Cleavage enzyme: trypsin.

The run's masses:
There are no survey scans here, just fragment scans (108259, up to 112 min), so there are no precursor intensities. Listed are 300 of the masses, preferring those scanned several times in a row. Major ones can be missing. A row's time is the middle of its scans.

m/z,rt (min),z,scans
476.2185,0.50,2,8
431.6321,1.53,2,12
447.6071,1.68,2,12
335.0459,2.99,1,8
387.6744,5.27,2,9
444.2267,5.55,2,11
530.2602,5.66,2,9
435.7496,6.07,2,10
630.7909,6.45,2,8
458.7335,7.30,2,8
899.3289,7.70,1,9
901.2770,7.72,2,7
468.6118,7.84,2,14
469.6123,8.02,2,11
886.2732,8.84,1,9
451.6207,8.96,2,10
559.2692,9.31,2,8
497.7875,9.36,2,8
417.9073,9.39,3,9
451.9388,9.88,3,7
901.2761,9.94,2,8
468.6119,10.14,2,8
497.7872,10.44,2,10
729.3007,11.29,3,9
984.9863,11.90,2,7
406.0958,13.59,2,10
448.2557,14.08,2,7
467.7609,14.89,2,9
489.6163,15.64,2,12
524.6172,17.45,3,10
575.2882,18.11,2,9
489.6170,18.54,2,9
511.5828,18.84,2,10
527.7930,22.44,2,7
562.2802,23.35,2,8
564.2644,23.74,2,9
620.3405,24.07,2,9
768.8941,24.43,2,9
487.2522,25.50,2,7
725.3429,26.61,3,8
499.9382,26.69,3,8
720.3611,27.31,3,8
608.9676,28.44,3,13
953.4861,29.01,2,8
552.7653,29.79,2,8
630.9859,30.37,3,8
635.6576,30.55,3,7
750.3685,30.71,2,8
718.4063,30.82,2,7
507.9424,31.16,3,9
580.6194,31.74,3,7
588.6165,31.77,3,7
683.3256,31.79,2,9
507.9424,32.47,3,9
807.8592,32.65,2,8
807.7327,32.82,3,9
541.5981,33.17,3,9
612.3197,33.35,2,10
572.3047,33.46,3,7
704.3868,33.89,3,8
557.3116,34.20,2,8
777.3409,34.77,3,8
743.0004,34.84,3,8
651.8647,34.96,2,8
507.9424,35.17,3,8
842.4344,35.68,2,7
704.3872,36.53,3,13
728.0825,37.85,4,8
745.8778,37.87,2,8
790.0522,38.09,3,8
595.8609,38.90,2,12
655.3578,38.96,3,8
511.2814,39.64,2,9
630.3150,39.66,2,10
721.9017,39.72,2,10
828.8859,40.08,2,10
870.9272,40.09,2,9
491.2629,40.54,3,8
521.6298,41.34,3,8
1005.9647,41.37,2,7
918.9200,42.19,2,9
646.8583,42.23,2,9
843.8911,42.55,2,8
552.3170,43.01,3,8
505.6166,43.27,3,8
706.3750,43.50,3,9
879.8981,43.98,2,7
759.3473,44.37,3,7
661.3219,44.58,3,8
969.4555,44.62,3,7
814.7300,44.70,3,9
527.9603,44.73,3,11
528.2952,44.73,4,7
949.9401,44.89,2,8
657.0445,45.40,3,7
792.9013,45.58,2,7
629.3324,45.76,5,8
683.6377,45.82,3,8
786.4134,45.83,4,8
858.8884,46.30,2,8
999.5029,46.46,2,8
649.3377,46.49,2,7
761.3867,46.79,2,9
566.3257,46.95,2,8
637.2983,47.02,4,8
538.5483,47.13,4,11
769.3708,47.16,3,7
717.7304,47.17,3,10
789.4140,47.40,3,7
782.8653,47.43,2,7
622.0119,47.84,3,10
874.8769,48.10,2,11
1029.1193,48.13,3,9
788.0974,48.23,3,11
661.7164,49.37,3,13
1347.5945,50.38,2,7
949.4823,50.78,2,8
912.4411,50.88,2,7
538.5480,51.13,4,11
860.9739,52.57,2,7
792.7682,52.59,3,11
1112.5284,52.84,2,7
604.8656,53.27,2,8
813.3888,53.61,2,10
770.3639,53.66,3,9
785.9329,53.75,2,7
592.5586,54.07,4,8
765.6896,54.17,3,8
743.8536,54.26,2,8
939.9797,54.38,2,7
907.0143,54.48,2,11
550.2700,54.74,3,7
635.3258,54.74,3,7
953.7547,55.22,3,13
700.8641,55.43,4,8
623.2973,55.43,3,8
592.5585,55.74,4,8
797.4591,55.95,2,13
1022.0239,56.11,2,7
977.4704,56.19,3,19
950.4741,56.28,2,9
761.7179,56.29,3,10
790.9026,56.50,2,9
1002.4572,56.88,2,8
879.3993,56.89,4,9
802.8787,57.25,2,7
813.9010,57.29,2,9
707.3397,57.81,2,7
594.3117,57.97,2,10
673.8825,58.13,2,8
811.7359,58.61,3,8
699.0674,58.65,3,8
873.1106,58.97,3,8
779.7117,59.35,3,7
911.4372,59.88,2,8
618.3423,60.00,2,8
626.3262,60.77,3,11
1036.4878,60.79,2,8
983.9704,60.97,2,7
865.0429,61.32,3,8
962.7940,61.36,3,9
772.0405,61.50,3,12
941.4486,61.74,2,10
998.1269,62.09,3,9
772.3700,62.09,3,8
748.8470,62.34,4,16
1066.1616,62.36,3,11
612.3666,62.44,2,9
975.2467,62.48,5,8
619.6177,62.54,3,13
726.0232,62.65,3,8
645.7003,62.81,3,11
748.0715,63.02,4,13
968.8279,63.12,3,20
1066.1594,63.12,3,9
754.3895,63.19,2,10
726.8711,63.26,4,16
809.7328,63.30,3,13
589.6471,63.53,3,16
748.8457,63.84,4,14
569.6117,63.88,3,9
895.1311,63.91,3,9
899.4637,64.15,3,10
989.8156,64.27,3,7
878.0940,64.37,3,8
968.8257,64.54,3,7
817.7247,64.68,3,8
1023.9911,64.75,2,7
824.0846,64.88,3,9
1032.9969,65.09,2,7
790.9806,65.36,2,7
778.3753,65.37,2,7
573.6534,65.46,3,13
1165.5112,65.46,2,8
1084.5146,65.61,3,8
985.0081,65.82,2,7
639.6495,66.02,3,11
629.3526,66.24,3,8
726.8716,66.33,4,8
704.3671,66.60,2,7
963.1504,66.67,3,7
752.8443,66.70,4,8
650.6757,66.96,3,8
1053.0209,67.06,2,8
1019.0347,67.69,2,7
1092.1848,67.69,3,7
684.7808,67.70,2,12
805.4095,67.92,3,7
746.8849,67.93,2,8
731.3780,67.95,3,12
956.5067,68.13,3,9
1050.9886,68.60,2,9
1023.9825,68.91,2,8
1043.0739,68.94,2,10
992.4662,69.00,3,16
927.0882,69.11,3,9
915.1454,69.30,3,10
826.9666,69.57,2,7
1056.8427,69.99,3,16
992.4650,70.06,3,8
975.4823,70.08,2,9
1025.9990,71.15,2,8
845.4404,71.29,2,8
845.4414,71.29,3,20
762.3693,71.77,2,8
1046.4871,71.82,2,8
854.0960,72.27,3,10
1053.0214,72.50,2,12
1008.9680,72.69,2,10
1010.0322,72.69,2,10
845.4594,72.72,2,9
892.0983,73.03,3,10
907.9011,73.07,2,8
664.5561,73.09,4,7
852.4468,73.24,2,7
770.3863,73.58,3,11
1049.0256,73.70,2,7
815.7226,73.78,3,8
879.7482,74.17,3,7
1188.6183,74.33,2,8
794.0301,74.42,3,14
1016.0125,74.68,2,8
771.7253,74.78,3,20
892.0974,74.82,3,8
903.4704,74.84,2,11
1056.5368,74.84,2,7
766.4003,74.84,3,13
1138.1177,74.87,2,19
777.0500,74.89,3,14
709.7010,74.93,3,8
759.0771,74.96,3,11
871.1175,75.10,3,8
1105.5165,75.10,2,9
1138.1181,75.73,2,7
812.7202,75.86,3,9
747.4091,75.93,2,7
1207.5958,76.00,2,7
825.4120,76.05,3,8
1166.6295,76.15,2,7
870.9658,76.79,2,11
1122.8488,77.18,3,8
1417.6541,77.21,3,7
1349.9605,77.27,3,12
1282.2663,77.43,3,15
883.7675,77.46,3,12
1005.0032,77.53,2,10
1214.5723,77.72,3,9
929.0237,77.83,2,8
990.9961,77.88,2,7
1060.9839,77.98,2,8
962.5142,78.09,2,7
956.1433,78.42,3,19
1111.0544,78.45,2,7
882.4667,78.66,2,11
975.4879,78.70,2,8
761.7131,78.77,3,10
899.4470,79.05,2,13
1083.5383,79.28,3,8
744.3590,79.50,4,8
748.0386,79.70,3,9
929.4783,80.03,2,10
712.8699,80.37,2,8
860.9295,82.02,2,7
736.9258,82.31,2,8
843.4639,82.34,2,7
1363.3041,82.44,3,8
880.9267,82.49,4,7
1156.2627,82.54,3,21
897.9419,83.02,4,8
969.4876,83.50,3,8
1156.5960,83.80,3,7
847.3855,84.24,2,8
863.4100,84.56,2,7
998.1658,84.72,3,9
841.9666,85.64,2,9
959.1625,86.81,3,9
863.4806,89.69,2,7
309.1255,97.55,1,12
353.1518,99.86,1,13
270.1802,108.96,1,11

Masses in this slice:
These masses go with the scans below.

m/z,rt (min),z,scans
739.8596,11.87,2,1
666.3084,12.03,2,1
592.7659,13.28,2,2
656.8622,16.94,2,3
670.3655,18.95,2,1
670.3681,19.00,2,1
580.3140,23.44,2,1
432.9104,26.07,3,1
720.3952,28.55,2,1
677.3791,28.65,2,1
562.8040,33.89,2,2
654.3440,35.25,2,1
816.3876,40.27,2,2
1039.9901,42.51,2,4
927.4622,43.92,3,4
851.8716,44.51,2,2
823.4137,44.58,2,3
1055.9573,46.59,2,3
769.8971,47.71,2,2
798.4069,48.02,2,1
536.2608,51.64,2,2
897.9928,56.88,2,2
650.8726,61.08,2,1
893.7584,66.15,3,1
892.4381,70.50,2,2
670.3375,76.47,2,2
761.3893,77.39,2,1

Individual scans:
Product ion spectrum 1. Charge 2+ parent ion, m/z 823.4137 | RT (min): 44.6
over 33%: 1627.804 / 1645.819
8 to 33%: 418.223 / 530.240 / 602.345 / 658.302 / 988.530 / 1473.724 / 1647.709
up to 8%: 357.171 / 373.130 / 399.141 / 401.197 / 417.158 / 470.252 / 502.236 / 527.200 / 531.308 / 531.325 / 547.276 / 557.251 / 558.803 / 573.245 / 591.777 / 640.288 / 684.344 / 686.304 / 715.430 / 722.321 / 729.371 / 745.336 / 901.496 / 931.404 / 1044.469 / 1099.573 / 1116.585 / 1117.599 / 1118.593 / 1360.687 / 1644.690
Best hit: TAIDEQSADIALGVDK (high)
Annotated peaks:
401.20	b4+
418.22	y4+
530.24	b5+
531.31	y5+
558.80	y11++
602.35	y6+
640.29	b6-H2O+
658.30	b6+
715.43	y7+
745.34	b7+
901.50	y9+
931.40	b9+
988.53	y10+
1044.47	b10+
1099.57	y11-NH3+
1116.59	y11+
1473.72	y14+
1645.82	prec+

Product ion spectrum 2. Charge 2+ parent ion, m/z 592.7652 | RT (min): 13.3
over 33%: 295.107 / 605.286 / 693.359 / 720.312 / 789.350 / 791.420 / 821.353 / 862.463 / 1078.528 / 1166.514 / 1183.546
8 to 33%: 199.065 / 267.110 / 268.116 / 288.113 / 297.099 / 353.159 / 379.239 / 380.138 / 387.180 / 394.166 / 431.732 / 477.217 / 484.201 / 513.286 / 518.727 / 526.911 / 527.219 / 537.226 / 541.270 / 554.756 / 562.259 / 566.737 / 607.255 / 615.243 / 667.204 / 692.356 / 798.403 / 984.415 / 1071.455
Best hit: LSYTDQGMNR (high)
Annotated peaks:
477.22	y4+
484.20	y8-NH3++
527.22	y9-H2O++
562.26	b5-H2O+
605.29	y5+
720.31	y6+
821.35	y7+
984.42	y8+
1071.46	y9+

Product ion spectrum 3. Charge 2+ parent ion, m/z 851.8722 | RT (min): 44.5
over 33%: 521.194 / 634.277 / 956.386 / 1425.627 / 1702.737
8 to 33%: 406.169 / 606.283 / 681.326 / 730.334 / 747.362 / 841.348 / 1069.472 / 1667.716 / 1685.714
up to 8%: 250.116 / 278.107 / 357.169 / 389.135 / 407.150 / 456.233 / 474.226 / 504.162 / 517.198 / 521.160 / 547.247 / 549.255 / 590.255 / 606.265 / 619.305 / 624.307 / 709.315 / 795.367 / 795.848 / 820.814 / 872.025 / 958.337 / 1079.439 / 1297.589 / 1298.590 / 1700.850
Best hit: NYQDLLDC[Carbamidomethyl]GSYAGAR (high)
Annotated peaks:
250.12	a2+
278.11	b2+
406.17	b3+
407.15	int. YQD
504.16	b4-NH3+
521.19	b4+
606.28	a5+
624.31	y6+
634.28	b5+
681.33	y7+
730.33	b6-NH3+
747.36	b6+
841.35	y8+
956.39	y9+
1069.47	y10+
1079.44	b9+
1297.59	y12+
1298.59	y12+ M+1
1425.63	y13+
1702.74	prec+

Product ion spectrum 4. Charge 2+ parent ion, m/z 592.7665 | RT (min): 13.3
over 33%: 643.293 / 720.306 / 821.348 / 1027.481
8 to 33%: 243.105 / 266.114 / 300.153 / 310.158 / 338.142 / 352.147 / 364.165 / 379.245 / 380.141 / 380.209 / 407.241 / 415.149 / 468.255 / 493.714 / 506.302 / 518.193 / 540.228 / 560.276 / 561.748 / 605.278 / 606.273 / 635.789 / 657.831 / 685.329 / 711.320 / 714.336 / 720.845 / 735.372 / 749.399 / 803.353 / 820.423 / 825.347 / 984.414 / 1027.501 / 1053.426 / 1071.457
The same precursor as scan 2 and at about the same time. Shared peaks include that scan's y5+, y6+, y7+ and y8+.
Best hit: LSYTDQGMNR (high)
Annotated peaks:
352.15	y6-NH3++
380.14	int. YTD
605.28	y5+
720.31	y6+
821.35	y7+
984.41	y8+
1053.43	y9-H2O+

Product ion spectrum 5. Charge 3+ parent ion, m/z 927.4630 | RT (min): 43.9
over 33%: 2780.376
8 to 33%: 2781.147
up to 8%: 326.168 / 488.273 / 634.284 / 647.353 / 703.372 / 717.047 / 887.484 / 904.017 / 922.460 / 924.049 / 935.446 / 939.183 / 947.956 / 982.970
Best hit: [Gln->pyro-Glu]-QLTGKEPSKNLNPDEC[Carbamidomethyl]VALGASVQGGK (low)
Annotated peaks:
326.17	b3+
488.27	y5+
647.35	b12++
703.37	y8+
887.48	y10+
982.97	b18++
2780.38	prec+

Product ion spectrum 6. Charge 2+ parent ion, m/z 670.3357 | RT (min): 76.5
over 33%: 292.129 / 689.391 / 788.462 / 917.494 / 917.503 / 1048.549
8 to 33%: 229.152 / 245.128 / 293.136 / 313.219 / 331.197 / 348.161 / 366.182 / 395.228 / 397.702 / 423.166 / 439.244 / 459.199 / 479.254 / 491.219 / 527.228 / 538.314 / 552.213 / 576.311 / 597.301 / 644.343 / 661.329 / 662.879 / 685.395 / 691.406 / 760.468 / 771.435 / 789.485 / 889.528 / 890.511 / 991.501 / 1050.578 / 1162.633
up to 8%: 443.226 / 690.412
Best hit: IHIDPLVEMLC[Carbamidomethyl] (high)
Annotated peaks:
245.13	int. ML
292.13	y2+
423.17	y3+
479.25	b4+
552.21	y4+
576.31	b5+
661.33	prec-H2O++
689.39	b6+
760.47	a7+
788.46	b7+
917.50	b8+
1048.55	b9+

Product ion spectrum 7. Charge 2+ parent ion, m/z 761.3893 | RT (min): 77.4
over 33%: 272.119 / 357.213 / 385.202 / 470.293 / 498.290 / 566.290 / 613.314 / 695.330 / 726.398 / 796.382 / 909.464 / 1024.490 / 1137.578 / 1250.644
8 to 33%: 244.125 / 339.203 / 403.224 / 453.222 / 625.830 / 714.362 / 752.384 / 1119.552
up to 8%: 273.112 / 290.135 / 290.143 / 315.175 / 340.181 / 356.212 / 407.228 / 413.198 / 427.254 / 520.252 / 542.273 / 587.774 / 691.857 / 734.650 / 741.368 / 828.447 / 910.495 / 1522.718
Best hit: AAEILDLTEYLDR (high)
Annotated peaks:
244.13	a3+
272.12	b3+
273.11	y2-NH3+
290.14	y2+
357.21	a4+
385.20	b4+
403.22	y3+
427.25	int. AEIL
470.29	a5+
498.29	b5+
566.29	y4+
613.31	b6+
625.83	y10++
695.33	y5+
726.40	b7+
752.38	prec-H2O++
796.38	y6+
909.46	y7+
1024.49	y8+
1119.55	b10+
1137.58	y9+
1250.64	y10+

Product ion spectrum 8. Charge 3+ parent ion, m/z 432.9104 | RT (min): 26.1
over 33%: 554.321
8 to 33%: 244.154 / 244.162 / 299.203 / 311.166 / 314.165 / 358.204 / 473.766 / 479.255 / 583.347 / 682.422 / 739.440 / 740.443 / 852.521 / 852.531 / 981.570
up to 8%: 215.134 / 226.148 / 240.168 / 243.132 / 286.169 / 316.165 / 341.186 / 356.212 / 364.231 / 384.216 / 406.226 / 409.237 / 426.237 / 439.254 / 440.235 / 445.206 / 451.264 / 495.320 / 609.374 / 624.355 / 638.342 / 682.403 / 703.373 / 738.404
Best hit: MAIELGKPVNPK (high)
Annotated peaks:
243.13	int. IE
244.16	y2+
299.20	int. LGK
311.17	int. PVN
314.17	int. AIE
316.17	b3+
341.19	y3-NH3+
356.21	int. IEL
358.20	y3+
445.21	b4+
554.32	y5+
583.35	y11++
682.42	y6+
739.44	y7+
852.53	y8+
981.57	y9+

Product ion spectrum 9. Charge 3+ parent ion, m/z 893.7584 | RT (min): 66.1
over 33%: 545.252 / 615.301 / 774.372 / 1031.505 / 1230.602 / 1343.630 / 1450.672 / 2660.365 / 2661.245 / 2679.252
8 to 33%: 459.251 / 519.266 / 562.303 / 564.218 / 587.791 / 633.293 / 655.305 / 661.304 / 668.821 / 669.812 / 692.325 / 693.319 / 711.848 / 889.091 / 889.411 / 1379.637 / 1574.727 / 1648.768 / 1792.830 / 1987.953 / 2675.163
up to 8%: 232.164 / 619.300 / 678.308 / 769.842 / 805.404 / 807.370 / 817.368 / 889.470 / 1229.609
Best hit: TMNKDAIIFAC[Carbamidomethyl]ANPTPEIFPDDAK (fairly high)
Annotated peaks:
545.25	y5+
615.30	y11++
633.29	b11++
661.30	b6+
668.82	b12++
692.33	y6+
774.37	b7+
805.40	y7+
1031.51	y9+
1229.61	y11+
1343.63	y12+
1450.67	b13+
1574.73	y14+
1648.77	b15+
1792.83	y16+
1987.95	b18+
2679.25	prec+

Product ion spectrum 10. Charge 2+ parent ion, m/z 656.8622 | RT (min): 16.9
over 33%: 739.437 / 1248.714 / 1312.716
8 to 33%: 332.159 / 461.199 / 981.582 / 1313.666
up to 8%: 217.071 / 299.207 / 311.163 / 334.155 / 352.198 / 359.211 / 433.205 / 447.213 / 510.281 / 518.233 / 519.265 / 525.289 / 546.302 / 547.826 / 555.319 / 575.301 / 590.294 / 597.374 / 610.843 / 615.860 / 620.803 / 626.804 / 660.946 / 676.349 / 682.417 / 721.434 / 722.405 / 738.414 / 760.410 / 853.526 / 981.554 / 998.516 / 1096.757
Against scan 8, this peptide measures about 16.00 Da heavier. Shared peaks include scan 8's y6+, y7+ and y9+. Moved by the same mass: scan 8's b3+ to 332.16, b4+ to 461.20.
Best hit: M[Oxidation]AIELGKPVNPK (fairly high)
Annotated peaks:
299.21	int. LGK
332.16	b3+
433.21	a4+
461.20	b4+
547.83	y10++
575.30	b11-NH3++
682.42	y6+
722.41	y7-NH3+
739.44	y7+
981.55	y9+
1312.72	prec+

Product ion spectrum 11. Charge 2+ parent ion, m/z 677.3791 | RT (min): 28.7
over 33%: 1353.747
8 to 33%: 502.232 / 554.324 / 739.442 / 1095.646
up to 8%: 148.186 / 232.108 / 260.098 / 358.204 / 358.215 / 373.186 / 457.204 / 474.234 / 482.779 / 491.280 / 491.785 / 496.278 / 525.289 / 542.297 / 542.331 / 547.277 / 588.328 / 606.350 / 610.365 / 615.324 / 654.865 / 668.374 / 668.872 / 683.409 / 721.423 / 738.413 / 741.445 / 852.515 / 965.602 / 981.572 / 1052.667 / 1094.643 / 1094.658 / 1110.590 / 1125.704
Compared with scan 8, this peptide measures about 57.03 Da heavier. Recurring here: scan 8's y3+, y5+, y7+, y8+ and y9+. Moved by the same mass: that scan's b4+ to 502.23.
Best hit: [Carbamidomethyl]-MAIELGKPVNPK (medium)
Annotated peaks:
232.11	a2+
358.20	y3+
373.19	b3+
474.23	a4+
482.78	y9-NH3++
491.28	y9++
502.23	b4+
547.28	b10-NH3++
554.32	y5+
615.32	b5+
668.37	prec-H2O++
668.87	prec-NH3++
739.44	y7+
852.52	y8+
981.57	y9+
1094.66	y10+
1110.59	b10+
1353.75	prec+

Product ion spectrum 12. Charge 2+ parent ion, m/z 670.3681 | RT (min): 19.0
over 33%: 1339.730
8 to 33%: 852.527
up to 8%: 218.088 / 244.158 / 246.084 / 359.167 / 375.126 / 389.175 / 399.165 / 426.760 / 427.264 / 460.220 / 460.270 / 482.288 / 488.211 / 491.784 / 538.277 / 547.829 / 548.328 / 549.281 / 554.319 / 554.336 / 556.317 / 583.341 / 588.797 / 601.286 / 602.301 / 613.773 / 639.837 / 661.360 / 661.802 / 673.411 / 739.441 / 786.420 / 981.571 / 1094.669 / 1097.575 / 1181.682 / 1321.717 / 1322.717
Against scan 8, the neutral mass is about 43.01 Da heavier. The peaks in common include that scan's y7+, y8+, y9+ and y11++. Shifted by that mass: scan 8's b4+ to 488.21.
Best hit: [Carbamyl]-MAIELGKPVNPK (fairly high)
Annotated peaks:
460.22	a4+
482.29	y9-H2O++
488.21	b4+
547.83	y10++
554.34	y5+
583.34	y11++
588.80	b11-NH3++
661.36	prec-H2O++
739.44	y7+
786.42	b7+
852.53	y8+
981.57	y9+
1094.67	y10+
1339.73	prec+

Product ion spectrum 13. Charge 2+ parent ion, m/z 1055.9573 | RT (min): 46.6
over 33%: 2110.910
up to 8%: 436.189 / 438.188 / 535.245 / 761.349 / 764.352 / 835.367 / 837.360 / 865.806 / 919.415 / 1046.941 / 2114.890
Best hit: VPTYDMQPEMSAPEVC[Carbamidomethyl]EK (fairly high)
Annotated peaks:
436.19	y3+
535.25	y4+
761.35	y6+
835.37	b7+
919.42	y8+
1046.94	prec-H2O++
2110.91	prec+

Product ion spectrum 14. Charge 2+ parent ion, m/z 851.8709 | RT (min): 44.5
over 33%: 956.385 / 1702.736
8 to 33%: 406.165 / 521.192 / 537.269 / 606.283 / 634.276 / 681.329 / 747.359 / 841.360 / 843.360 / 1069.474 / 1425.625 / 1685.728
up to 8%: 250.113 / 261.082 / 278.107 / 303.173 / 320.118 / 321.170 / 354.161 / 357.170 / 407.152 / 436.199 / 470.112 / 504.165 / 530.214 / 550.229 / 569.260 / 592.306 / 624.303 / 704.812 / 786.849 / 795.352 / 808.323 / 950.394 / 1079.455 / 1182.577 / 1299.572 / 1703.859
The same precursor as scan 3 and at about the same time. The peaks in common include scan 3's b6+, b9+, y6+, y7+, y8+, y9+, y10+ and y13+.
Best hit: NYQDLLDC[Carbamidomethyl]GSYAGAR (high)
Annotated peaks:
250.11	a2+
261.08	b2-NH3+
278.11	b2+
303.17	y3+
406.17	b3+
407.15	int. YQD
504.17	b4-NH3+
521.19	b4+
537.27	y5+
606.28	y6-H2O+
624.30	y6+
634.28	b5+
681.33	y7+
704.81	y13-NH3++
747.36	b6+
841.36	y8+
843.36	prec-NH3++
956.39	y9+
1069.47	y10+
1079.46	b9+
1182.58	y11+
1425.63	y13+
1702.74	prec+

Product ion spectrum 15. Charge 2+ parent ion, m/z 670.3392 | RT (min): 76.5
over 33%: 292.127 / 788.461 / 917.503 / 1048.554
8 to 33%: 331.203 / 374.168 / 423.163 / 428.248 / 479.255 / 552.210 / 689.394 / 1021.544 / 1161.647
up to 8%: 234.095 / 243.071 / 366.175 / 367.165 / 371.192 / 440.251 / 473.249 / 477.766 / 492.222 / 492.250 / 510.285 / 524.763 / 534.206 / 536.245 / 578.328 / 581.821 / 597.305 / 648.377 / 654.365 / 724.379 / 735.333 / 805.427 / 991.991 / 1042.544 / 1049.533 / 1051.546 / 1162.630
The same precursor as scan 6 and at about the same time. Shared peaks include scan 6's b4+, b6+, b7+, b8+, b9+, y2+, y3+ and y4+.
Best hit: IHIDPLVEMLC[Carbamidomethyl] (high)
Annotated peaks:
292.13	y2+
366.18	int. HID
423.16	y3+
479.26	b4+
534.21	y4-H2O+
552.21	y4+
689.39	b6+
788.46	b7+
917.50	b8+
1048.55	b9+
1161.65	b10+

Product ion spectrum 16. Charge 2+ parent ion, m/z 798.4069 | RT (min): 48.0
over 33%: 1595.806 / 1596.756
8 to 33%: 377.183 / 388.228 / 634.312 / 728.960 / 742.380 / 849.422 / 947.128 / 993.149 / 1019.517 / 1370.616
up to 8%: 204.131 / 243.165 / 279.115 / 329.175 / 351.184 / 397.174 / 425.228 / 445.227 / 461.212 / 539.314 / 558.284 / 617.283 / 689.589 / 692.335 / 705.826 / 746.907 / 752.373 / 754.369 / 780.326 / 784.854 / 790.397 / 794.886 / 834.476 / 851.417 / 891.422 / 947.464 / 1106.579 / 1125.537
Best hit: [Carbamidomethyl]-GVYISGLPYSAANAR (low)
Annotated peaks:
377.18	b3+
634.31	b6+
752.37	y7+
849.42	y8+
1019.52	y10+
1106.58	y11+

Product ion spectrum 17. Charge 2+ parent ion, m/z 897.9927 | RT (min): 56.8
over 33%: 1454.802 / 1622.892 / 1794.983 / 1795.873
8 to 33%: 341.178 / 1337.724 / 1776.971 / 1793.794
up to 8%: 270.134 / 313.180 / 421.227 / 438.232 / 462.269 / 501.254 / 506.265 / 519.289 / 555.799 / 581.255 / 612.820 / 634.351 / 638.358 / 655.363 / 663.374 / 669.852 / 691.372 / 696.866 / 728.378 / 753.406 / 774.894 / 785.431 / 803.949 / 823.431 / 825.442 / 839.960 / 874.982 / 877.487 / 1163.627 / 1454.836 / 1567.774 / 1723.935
Best hit: ATPAPPVGPALGQHGVNIV (fairly high)
Annotated peaks:
341.18	b4+
438.23	b5+
462.27	int. PAPPV
519.29	int. PAPPVG
634.35	b7+
638.36	y6+
663.37	a8+
691.37	b8+
823.43	y8+
1454.80	y15+
1622.89	y17+
1723.94	y18+
1794.98	prec+

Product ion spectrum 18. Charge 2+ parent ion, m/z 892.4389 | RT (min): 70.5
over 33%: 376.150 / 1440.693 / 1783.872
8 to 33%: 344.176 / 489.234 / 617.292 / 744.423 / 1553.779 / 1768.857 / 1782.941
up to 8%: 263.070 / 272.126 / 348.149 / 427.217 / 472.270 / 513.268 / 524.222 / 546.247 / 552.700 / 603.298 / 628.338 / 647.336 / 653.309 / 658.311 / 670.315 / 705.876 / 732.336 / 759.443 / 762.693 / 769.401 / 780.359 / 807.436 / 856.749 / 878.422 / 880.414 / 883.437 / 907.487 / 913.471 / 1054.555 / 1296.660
Best hit: none found
Some peaks fit a peptide that may have been co-isolated: M[Oxidation]DILGANFYGAVEQIK/2 at m/z 892.94, with b2+ 263.07, b4+ 489.23, b6+ 617.29, y7+ 744.42, y8+ 907.49, y9+ 1054.56, y12+ 1296.66

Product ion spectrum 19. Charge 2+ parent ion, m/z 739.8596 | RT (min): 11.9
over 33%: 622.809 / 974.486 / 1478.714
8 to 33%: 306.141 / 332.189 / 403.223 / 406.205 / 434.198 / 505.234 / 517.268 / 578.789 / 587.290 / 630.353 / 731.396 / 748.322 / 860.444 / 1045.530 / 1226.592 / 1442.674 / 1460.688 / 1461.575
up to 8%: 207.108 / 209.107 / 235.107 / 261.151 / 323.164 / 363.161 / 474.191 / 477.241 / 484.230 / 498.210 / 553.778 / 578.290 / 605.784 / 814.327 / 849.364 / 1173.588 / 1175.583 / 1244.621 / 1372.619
Best hit: AYAQANETINAANK (high)
Annotated peaks:
207.11	a2+
235.11	b2+
261.15	y2+
306.14	b3+
332.19	y3+
363.16	int. YAQ
403.22	y4+
406.21	a4+
434.20	b4+
477.24	a5+
505.23	b5+
517.27	y5+
578.29	y11-H2O++
578.79	y11-NH3++
587.29	y11++
622.81	y12++
630.35	y6+
731.40	y7+
748.32	b7+
849.36	b8+
860.44	y8+
974.49	y9+
1045.53	y10+
1173.59	y11+
1226.59	y12-H2O+
1244.62	y12+
1478.71	prec+

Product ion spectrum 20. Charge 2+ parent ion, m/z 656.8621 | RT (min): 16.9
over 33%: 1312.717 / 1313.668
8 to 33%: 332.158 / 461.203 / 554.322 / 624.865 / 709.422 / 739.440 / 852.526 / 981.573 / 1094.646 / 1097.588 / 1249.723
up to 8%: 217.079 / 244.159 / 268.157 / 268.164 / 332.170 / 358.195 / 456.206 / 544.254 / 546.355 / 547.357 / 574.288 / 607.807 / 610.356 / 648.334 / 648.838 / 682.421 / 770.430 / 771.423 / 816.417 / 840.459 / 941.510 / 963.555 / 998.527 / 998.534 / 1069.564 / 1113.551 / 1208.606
Same precursor as scan 10 and at about the same time. The peaks in common include that scan's b3+, b4+, y6+, y7+ and y9+.
Best hit: M[Oxidation]AIELGKPVNPK (high)
Annotated peaks:
268.16	b3-CH4SO+
332.16	b3+
461.20	b4+
554.32	y5+
574.29	b5+
624.87	prec-CH4SO++
682.42	y6+
739.44	y7+
852.53	y8+
963.56	y9-H2O+
981.57	y9+
1069.56	b10+
1094.65	y10+
1312.72	prec+

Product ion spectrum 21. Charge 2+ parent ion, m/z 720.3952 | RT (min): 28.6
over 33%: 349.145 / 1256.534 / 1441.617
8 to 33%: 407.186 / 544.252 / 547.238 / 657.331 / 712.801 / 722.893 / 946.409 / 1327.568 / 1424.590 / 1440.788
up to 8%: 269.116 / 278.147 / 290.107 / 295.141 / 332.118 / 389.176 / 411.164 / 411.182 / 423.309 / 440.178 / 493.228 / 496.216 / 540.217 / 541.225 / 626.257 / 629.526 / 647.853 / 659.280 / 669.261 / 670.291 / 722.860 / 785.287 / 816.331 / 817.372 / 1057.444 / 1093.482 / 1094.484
Best hit: none found
Some peaks fit a peptide that may have been co-isolated: NAYFEC[Carbamidomethyl]IHEMK/2 at m/z 721.31, with b4+ 496.22, y4+ 544.25, b6+ 785.29, y6+ 817.37, y7+ 946.41, y8+ 1093.48

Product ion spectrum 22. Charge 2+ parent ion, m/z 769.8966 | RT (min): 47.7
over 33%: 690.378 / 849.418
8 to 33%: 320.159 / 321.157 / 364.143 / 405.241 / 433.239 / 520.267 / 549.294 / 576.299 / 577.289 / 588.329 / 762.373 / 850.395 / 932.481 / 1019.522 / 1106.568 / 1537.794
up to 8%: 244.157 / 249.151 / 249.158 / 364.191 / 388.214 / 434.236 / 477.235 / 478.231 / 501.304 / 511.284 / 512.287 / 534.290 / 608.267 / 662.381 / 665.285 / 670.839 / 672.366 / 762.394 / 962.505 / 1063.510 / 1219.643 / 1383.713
Best hit: GVYISGLPYSAANAR (fairly high)
Annotated peaks:
320.16	b3+
433.24	b4+
520.27	b5+
577.29	b6+
662.38	a7+
672.37	b7-H2O+
690.38	b7+
849.42	y8+
932.48	b9-H2O+
962.51	y9+
1019.52	y10+
1106.57	y11+
1219.64	y12+

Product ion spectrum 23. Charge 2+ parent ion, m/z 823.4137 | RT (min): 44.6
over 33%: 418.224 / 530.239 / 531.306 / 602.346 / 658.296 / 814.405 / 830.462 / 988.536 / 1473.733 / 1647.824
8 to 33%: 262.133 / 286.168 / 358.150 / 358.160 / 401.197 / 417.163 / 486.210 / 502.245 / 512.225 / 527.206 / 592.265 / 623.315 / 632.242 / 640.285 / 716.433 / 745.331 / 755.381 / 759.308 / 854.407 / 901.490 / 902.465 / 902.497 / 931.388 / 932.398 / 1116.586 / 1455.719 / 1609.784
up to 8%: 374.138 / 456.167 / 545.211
The same precursor as scan 1 and at about the same time. The peaks in common include that scan's b9+, y4+, y5+, y6+, y9+, y10+, y11+ and y14+.
Best hit: TAIDEQSADIALGVDK (high)
Annotated peaks:
262.13	y2+
286.17	b3+
358.16	int. IDE
401.20	b4+
418.22	y4+
502.25	a5+
512.23	b5-H2O+
530.24	b5+
531.31	y5+
602.35	y6+
623.32	y12++
640.29	b6-H2O+
658.30	b6+
745.33	b7+
814.41	prec-H2O++
830.46	y8+
901.49	y9+
902.50	y9+ M+1
931.39	b9+
932.40	b9+ M+1
988.54	y10+
1116.59	y11+
1455.72	y14-H2O+
1473.73	y14+

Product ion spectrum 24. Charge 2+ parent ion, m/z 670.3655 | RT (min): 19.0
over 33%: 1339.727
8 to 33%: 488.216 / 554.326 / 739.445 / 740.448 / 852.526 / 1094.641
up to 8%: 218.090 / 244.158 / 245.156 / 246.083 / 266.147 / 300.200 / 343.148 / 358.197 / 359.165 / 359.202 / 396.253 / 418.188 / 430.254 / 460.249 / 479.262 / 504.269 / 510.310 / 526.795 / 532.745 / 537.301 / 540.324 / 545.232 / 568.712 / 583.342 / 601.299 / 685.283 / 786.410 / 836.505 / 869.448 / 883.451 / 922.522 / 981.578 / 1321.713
Same precursor as scan 12 and at about the same time. The peaks in common include scan 12's b4+, b7+, y5+, y7+, y8+, y9+ and y11++.
Best hit: [Carbamyl]-MAIELGKPVNPK (fairly high)
Annotated peaks:
488.22	b4+
537.30	y5-NH3+
554.33	y5+
583.34	y11++
601.30	b5+
739.45	y7+
786.41	b7+
852.53	y8+
981.58	y9+
1094.64	y10+
1339.73	prec+

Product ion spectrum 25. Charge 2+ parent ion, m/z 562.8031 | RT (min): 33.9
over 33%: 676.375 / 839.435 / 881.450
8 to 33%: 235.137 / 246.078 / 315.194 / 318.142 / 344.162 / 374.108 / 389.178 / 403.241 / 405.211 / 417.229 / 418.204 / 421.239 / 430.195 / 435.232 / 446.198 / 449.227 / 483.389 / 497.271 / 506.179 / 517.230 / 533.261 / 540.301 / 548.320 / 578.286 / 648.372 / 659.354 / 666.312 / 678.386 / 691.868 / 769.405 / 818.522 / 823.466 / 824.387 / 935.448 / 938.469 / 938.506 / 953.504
Best hit: no confident match

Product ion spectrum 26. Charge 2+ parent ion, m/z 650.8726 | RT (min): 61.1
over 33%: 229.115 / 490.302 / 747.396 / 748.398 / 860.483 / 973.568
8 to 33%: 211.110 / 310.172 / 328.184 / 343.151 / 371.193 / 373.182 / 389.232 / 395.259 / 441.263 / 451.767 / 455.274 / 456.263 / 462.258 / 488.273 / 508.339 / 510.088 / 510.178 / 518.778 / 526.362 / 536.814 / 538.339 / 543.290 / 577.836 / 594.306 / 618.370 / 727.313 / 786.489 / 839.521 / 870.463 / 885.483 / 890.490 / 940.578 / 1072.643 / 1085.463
Best hit: EVVLLEQPFVK (high)
Annotated peaks:
211.11	b2-H2O+
229.12	b2+
310.17	b3-H2O+
328.18	b3+
371.19	int. LEQ
373.18	int. QPF
441.26	b4+
490.30	y4+
536.81	y9++
577.84	y10-NH3++
618.37	y5+
747.40	y6+
860.48	y7+
890.49	b8-H2O+
973.57	y8+
1072.64	y9+

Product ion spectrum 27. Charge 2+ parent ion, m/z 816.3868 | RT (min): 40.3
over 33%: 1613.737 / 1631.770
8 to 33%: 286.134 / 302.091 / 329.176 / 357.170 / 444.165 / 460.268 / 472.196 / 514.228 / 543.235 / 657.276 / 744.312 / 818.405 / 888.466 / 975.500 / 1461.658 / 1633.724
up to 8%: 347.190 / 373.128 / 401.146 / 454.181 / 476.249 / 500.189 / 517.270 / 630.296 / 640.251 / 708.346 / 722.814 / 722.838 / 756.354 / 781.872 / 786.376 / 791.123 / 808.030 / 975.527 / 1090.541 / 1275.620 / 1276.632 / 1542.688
Best hit: AVDADANSADELLEAK (high)
Annotated peaks:
286.13	b3+
329.18	y3-H2O+
347.19	y3+
357.17	b4+
454.18	b5-H2O+
460.27	y4+
472.20	b5+
543.24	b6+
640.25	b7-NH3+
657.28	b7+
722.81	y14-NH3++
744.31	b8+
888.47	y8+
975.50	y9+
1275.62	y12+
1276.63	y12+ M+1
1461.66	y14+
1542.69	y15-H2O+
1631.77	prec+

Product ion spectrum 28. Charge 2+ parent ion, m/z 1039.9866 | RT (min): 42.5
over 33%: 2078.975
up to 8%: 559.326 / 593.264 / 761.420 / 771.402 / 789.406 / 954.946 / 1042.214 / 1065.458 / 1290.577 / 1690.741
Best hit: IGAFGLTEPGAGTDAQGC[Carbamidomethyl]QTK (fairly high)
Annotated peaks:
559.33	b6+
593.26	y5+
761.42	a8+
771.40	b8-H2O+
789.41	b8+
954.95	y19++
1065.46	y10+
1290.58	y13+
1690.74	y17+
2078.98	prec+

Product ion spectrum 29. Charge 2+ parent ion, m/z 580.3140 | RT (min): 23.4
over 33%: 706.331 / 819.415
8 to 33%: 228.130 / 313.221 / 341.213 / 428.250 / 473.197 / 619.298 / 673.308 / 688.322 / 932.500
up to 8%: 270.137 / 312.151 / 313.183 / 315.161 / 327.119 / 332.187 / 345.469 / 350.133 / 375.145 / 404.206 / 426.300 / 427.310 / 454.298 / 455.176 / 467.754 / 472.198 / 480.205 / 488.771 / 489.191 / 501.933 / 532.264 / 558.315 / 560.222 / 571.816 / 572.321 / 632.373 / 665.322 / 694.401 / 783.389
Best hit: GGLILSSAENAK (high)
Annotated peaks:
228.13	b3+
313.22	a4+
315.16	y3-NH3+
332.19	y3+
341.21	b4+
375.15	int. SSAE
426.30	a5+
454.30	b5+
532.26	y5+
571.82	prec-NH3++
619.30	y6+
688.32	y7-H2O+
706.33	y7+
819.42	y8+
932.50	y9+

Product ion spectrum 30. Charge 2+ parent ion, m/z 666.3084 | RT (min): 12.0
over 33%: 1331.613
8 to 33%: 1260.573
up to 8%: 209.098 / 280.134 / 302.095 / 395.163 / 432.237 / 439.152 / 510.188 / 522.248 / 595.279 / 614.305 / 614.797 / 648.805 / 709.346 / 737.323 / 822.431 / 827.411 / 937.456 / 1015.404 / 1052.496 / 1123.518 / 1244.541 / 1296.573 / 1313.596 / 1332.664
Best hit: AHADDINYDVAK (high)
Annotated peaks:
209.10	b2+
280.13	b3+
302.10	int. ADD
395.16	b4+
432.24	y4+
439.15	int. HADD
510.19	b5+
709.35	y6+
737.32	b7+
822.43	y7+
937.46	y8+
1015.40	b9+
1052.50	y9+
1123.52	y10+
1260.57	y11+
1331.61	prec+

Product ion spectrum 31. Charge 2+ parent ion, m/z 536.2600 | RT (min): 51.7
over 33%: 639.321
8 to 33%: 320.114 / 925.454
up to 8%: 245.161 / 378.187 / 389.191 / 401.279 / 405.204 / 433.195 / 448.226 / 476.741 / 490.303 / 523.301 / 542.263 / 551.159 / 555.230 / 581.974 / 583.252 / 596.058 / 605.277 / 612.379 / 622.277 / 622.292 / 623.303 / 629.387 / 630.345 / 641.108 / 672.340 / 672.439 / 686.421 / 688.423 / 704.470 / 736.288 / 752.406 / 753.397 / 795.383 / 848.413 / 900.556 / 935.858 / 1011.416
Best hit: no peptide assigned

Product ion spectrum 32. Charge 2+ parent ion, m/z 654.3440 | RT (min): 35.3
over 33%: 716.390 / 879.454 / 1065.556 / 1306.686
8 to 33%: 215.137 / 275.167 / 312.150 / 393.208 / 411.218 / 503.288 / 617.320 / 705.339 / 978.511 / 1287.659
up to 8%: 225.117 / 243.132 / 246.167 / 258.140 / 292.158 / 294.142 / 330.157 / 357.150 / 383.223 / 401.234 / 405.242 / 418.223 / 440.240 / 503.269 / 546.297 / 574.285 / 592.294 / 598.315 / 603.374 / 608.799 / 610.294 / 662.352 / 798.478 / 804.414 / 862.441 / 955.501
Best hit: EISVYVNVEQK (high)
Annotated peaks:
215.14	a2+
243.13	b2+
258.14	y2-NH3+
275.17	y2+
312.15	b3-H2O+
411.22	b4-H2O+
503.29	y4+
574.29	b5-H2O+
592.29	b5+
617.32	y5+
716.39	y6+
862.44	y7-NH3+
879.45	y7+
978.51	y8+
1065.56	y9+

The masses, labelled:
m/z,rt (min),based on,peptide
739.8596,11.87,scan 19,AYAQANETINAANK
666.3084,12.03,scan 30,AHADDINYDVAK
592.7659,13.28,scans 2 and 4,LSYTDQGMNR
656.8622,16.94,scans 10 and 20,M[Oxidation]AIELGKPVNPK
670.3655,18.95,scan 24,[Carbamyl]-MAIELGKPVNPK
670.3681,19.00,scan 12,[Carbamyl]-MAIELGKPVNPK
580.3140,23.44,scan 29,GGLILSSAENAK
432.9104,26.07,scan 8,MAIELGKPVNPK
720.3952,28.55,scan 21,unknown
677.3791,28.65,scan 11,[Carbamidomethyl]-MAIELGKPVNPK (uncertain)
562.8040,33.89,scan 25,unknown
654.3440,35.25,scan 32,EISVYVNVEQK
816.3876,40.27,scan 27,AVDADANSADELLEAK
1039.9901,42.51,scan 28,IGAFGLTEPGAGTDAQGC[Carbamidomethyl]QTK
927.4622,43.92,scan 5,[Gln->pyro-Glu]-QLTGKEPSKNLNPDEC[Carbamidomethyl]VALGASVQGGK (uncertain)
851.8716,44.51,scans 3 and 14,NYQDLLDC[Carbamidomethyl]GSYAGAR
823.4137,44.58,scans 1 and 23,TAIDEQSADIALGVDK
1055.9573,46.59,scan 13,VPTYDMQPEMSAPEVC[Carbamidomethyl]EK
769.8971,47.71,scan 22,GVYISGLPYSAANAR
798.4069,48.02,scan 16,[Carbamidomethyl]-GVYISGLPYSAANAR (only a guess)
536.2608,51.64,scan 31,unknown
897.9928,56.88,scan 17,ATPAPPVGPALGQHGVNIV
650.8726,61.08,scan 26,EVVLLEQPFVK
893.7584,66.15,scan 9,TMNKDAIIFAC[Carbamidomethyl]ANPTPEIFPDDAK
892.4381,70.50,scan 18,unknown
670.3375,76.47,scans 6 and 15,IHIDPLVEMLC[Carbamidomethyl]
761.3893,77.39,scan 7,AAEILDLTEYLDR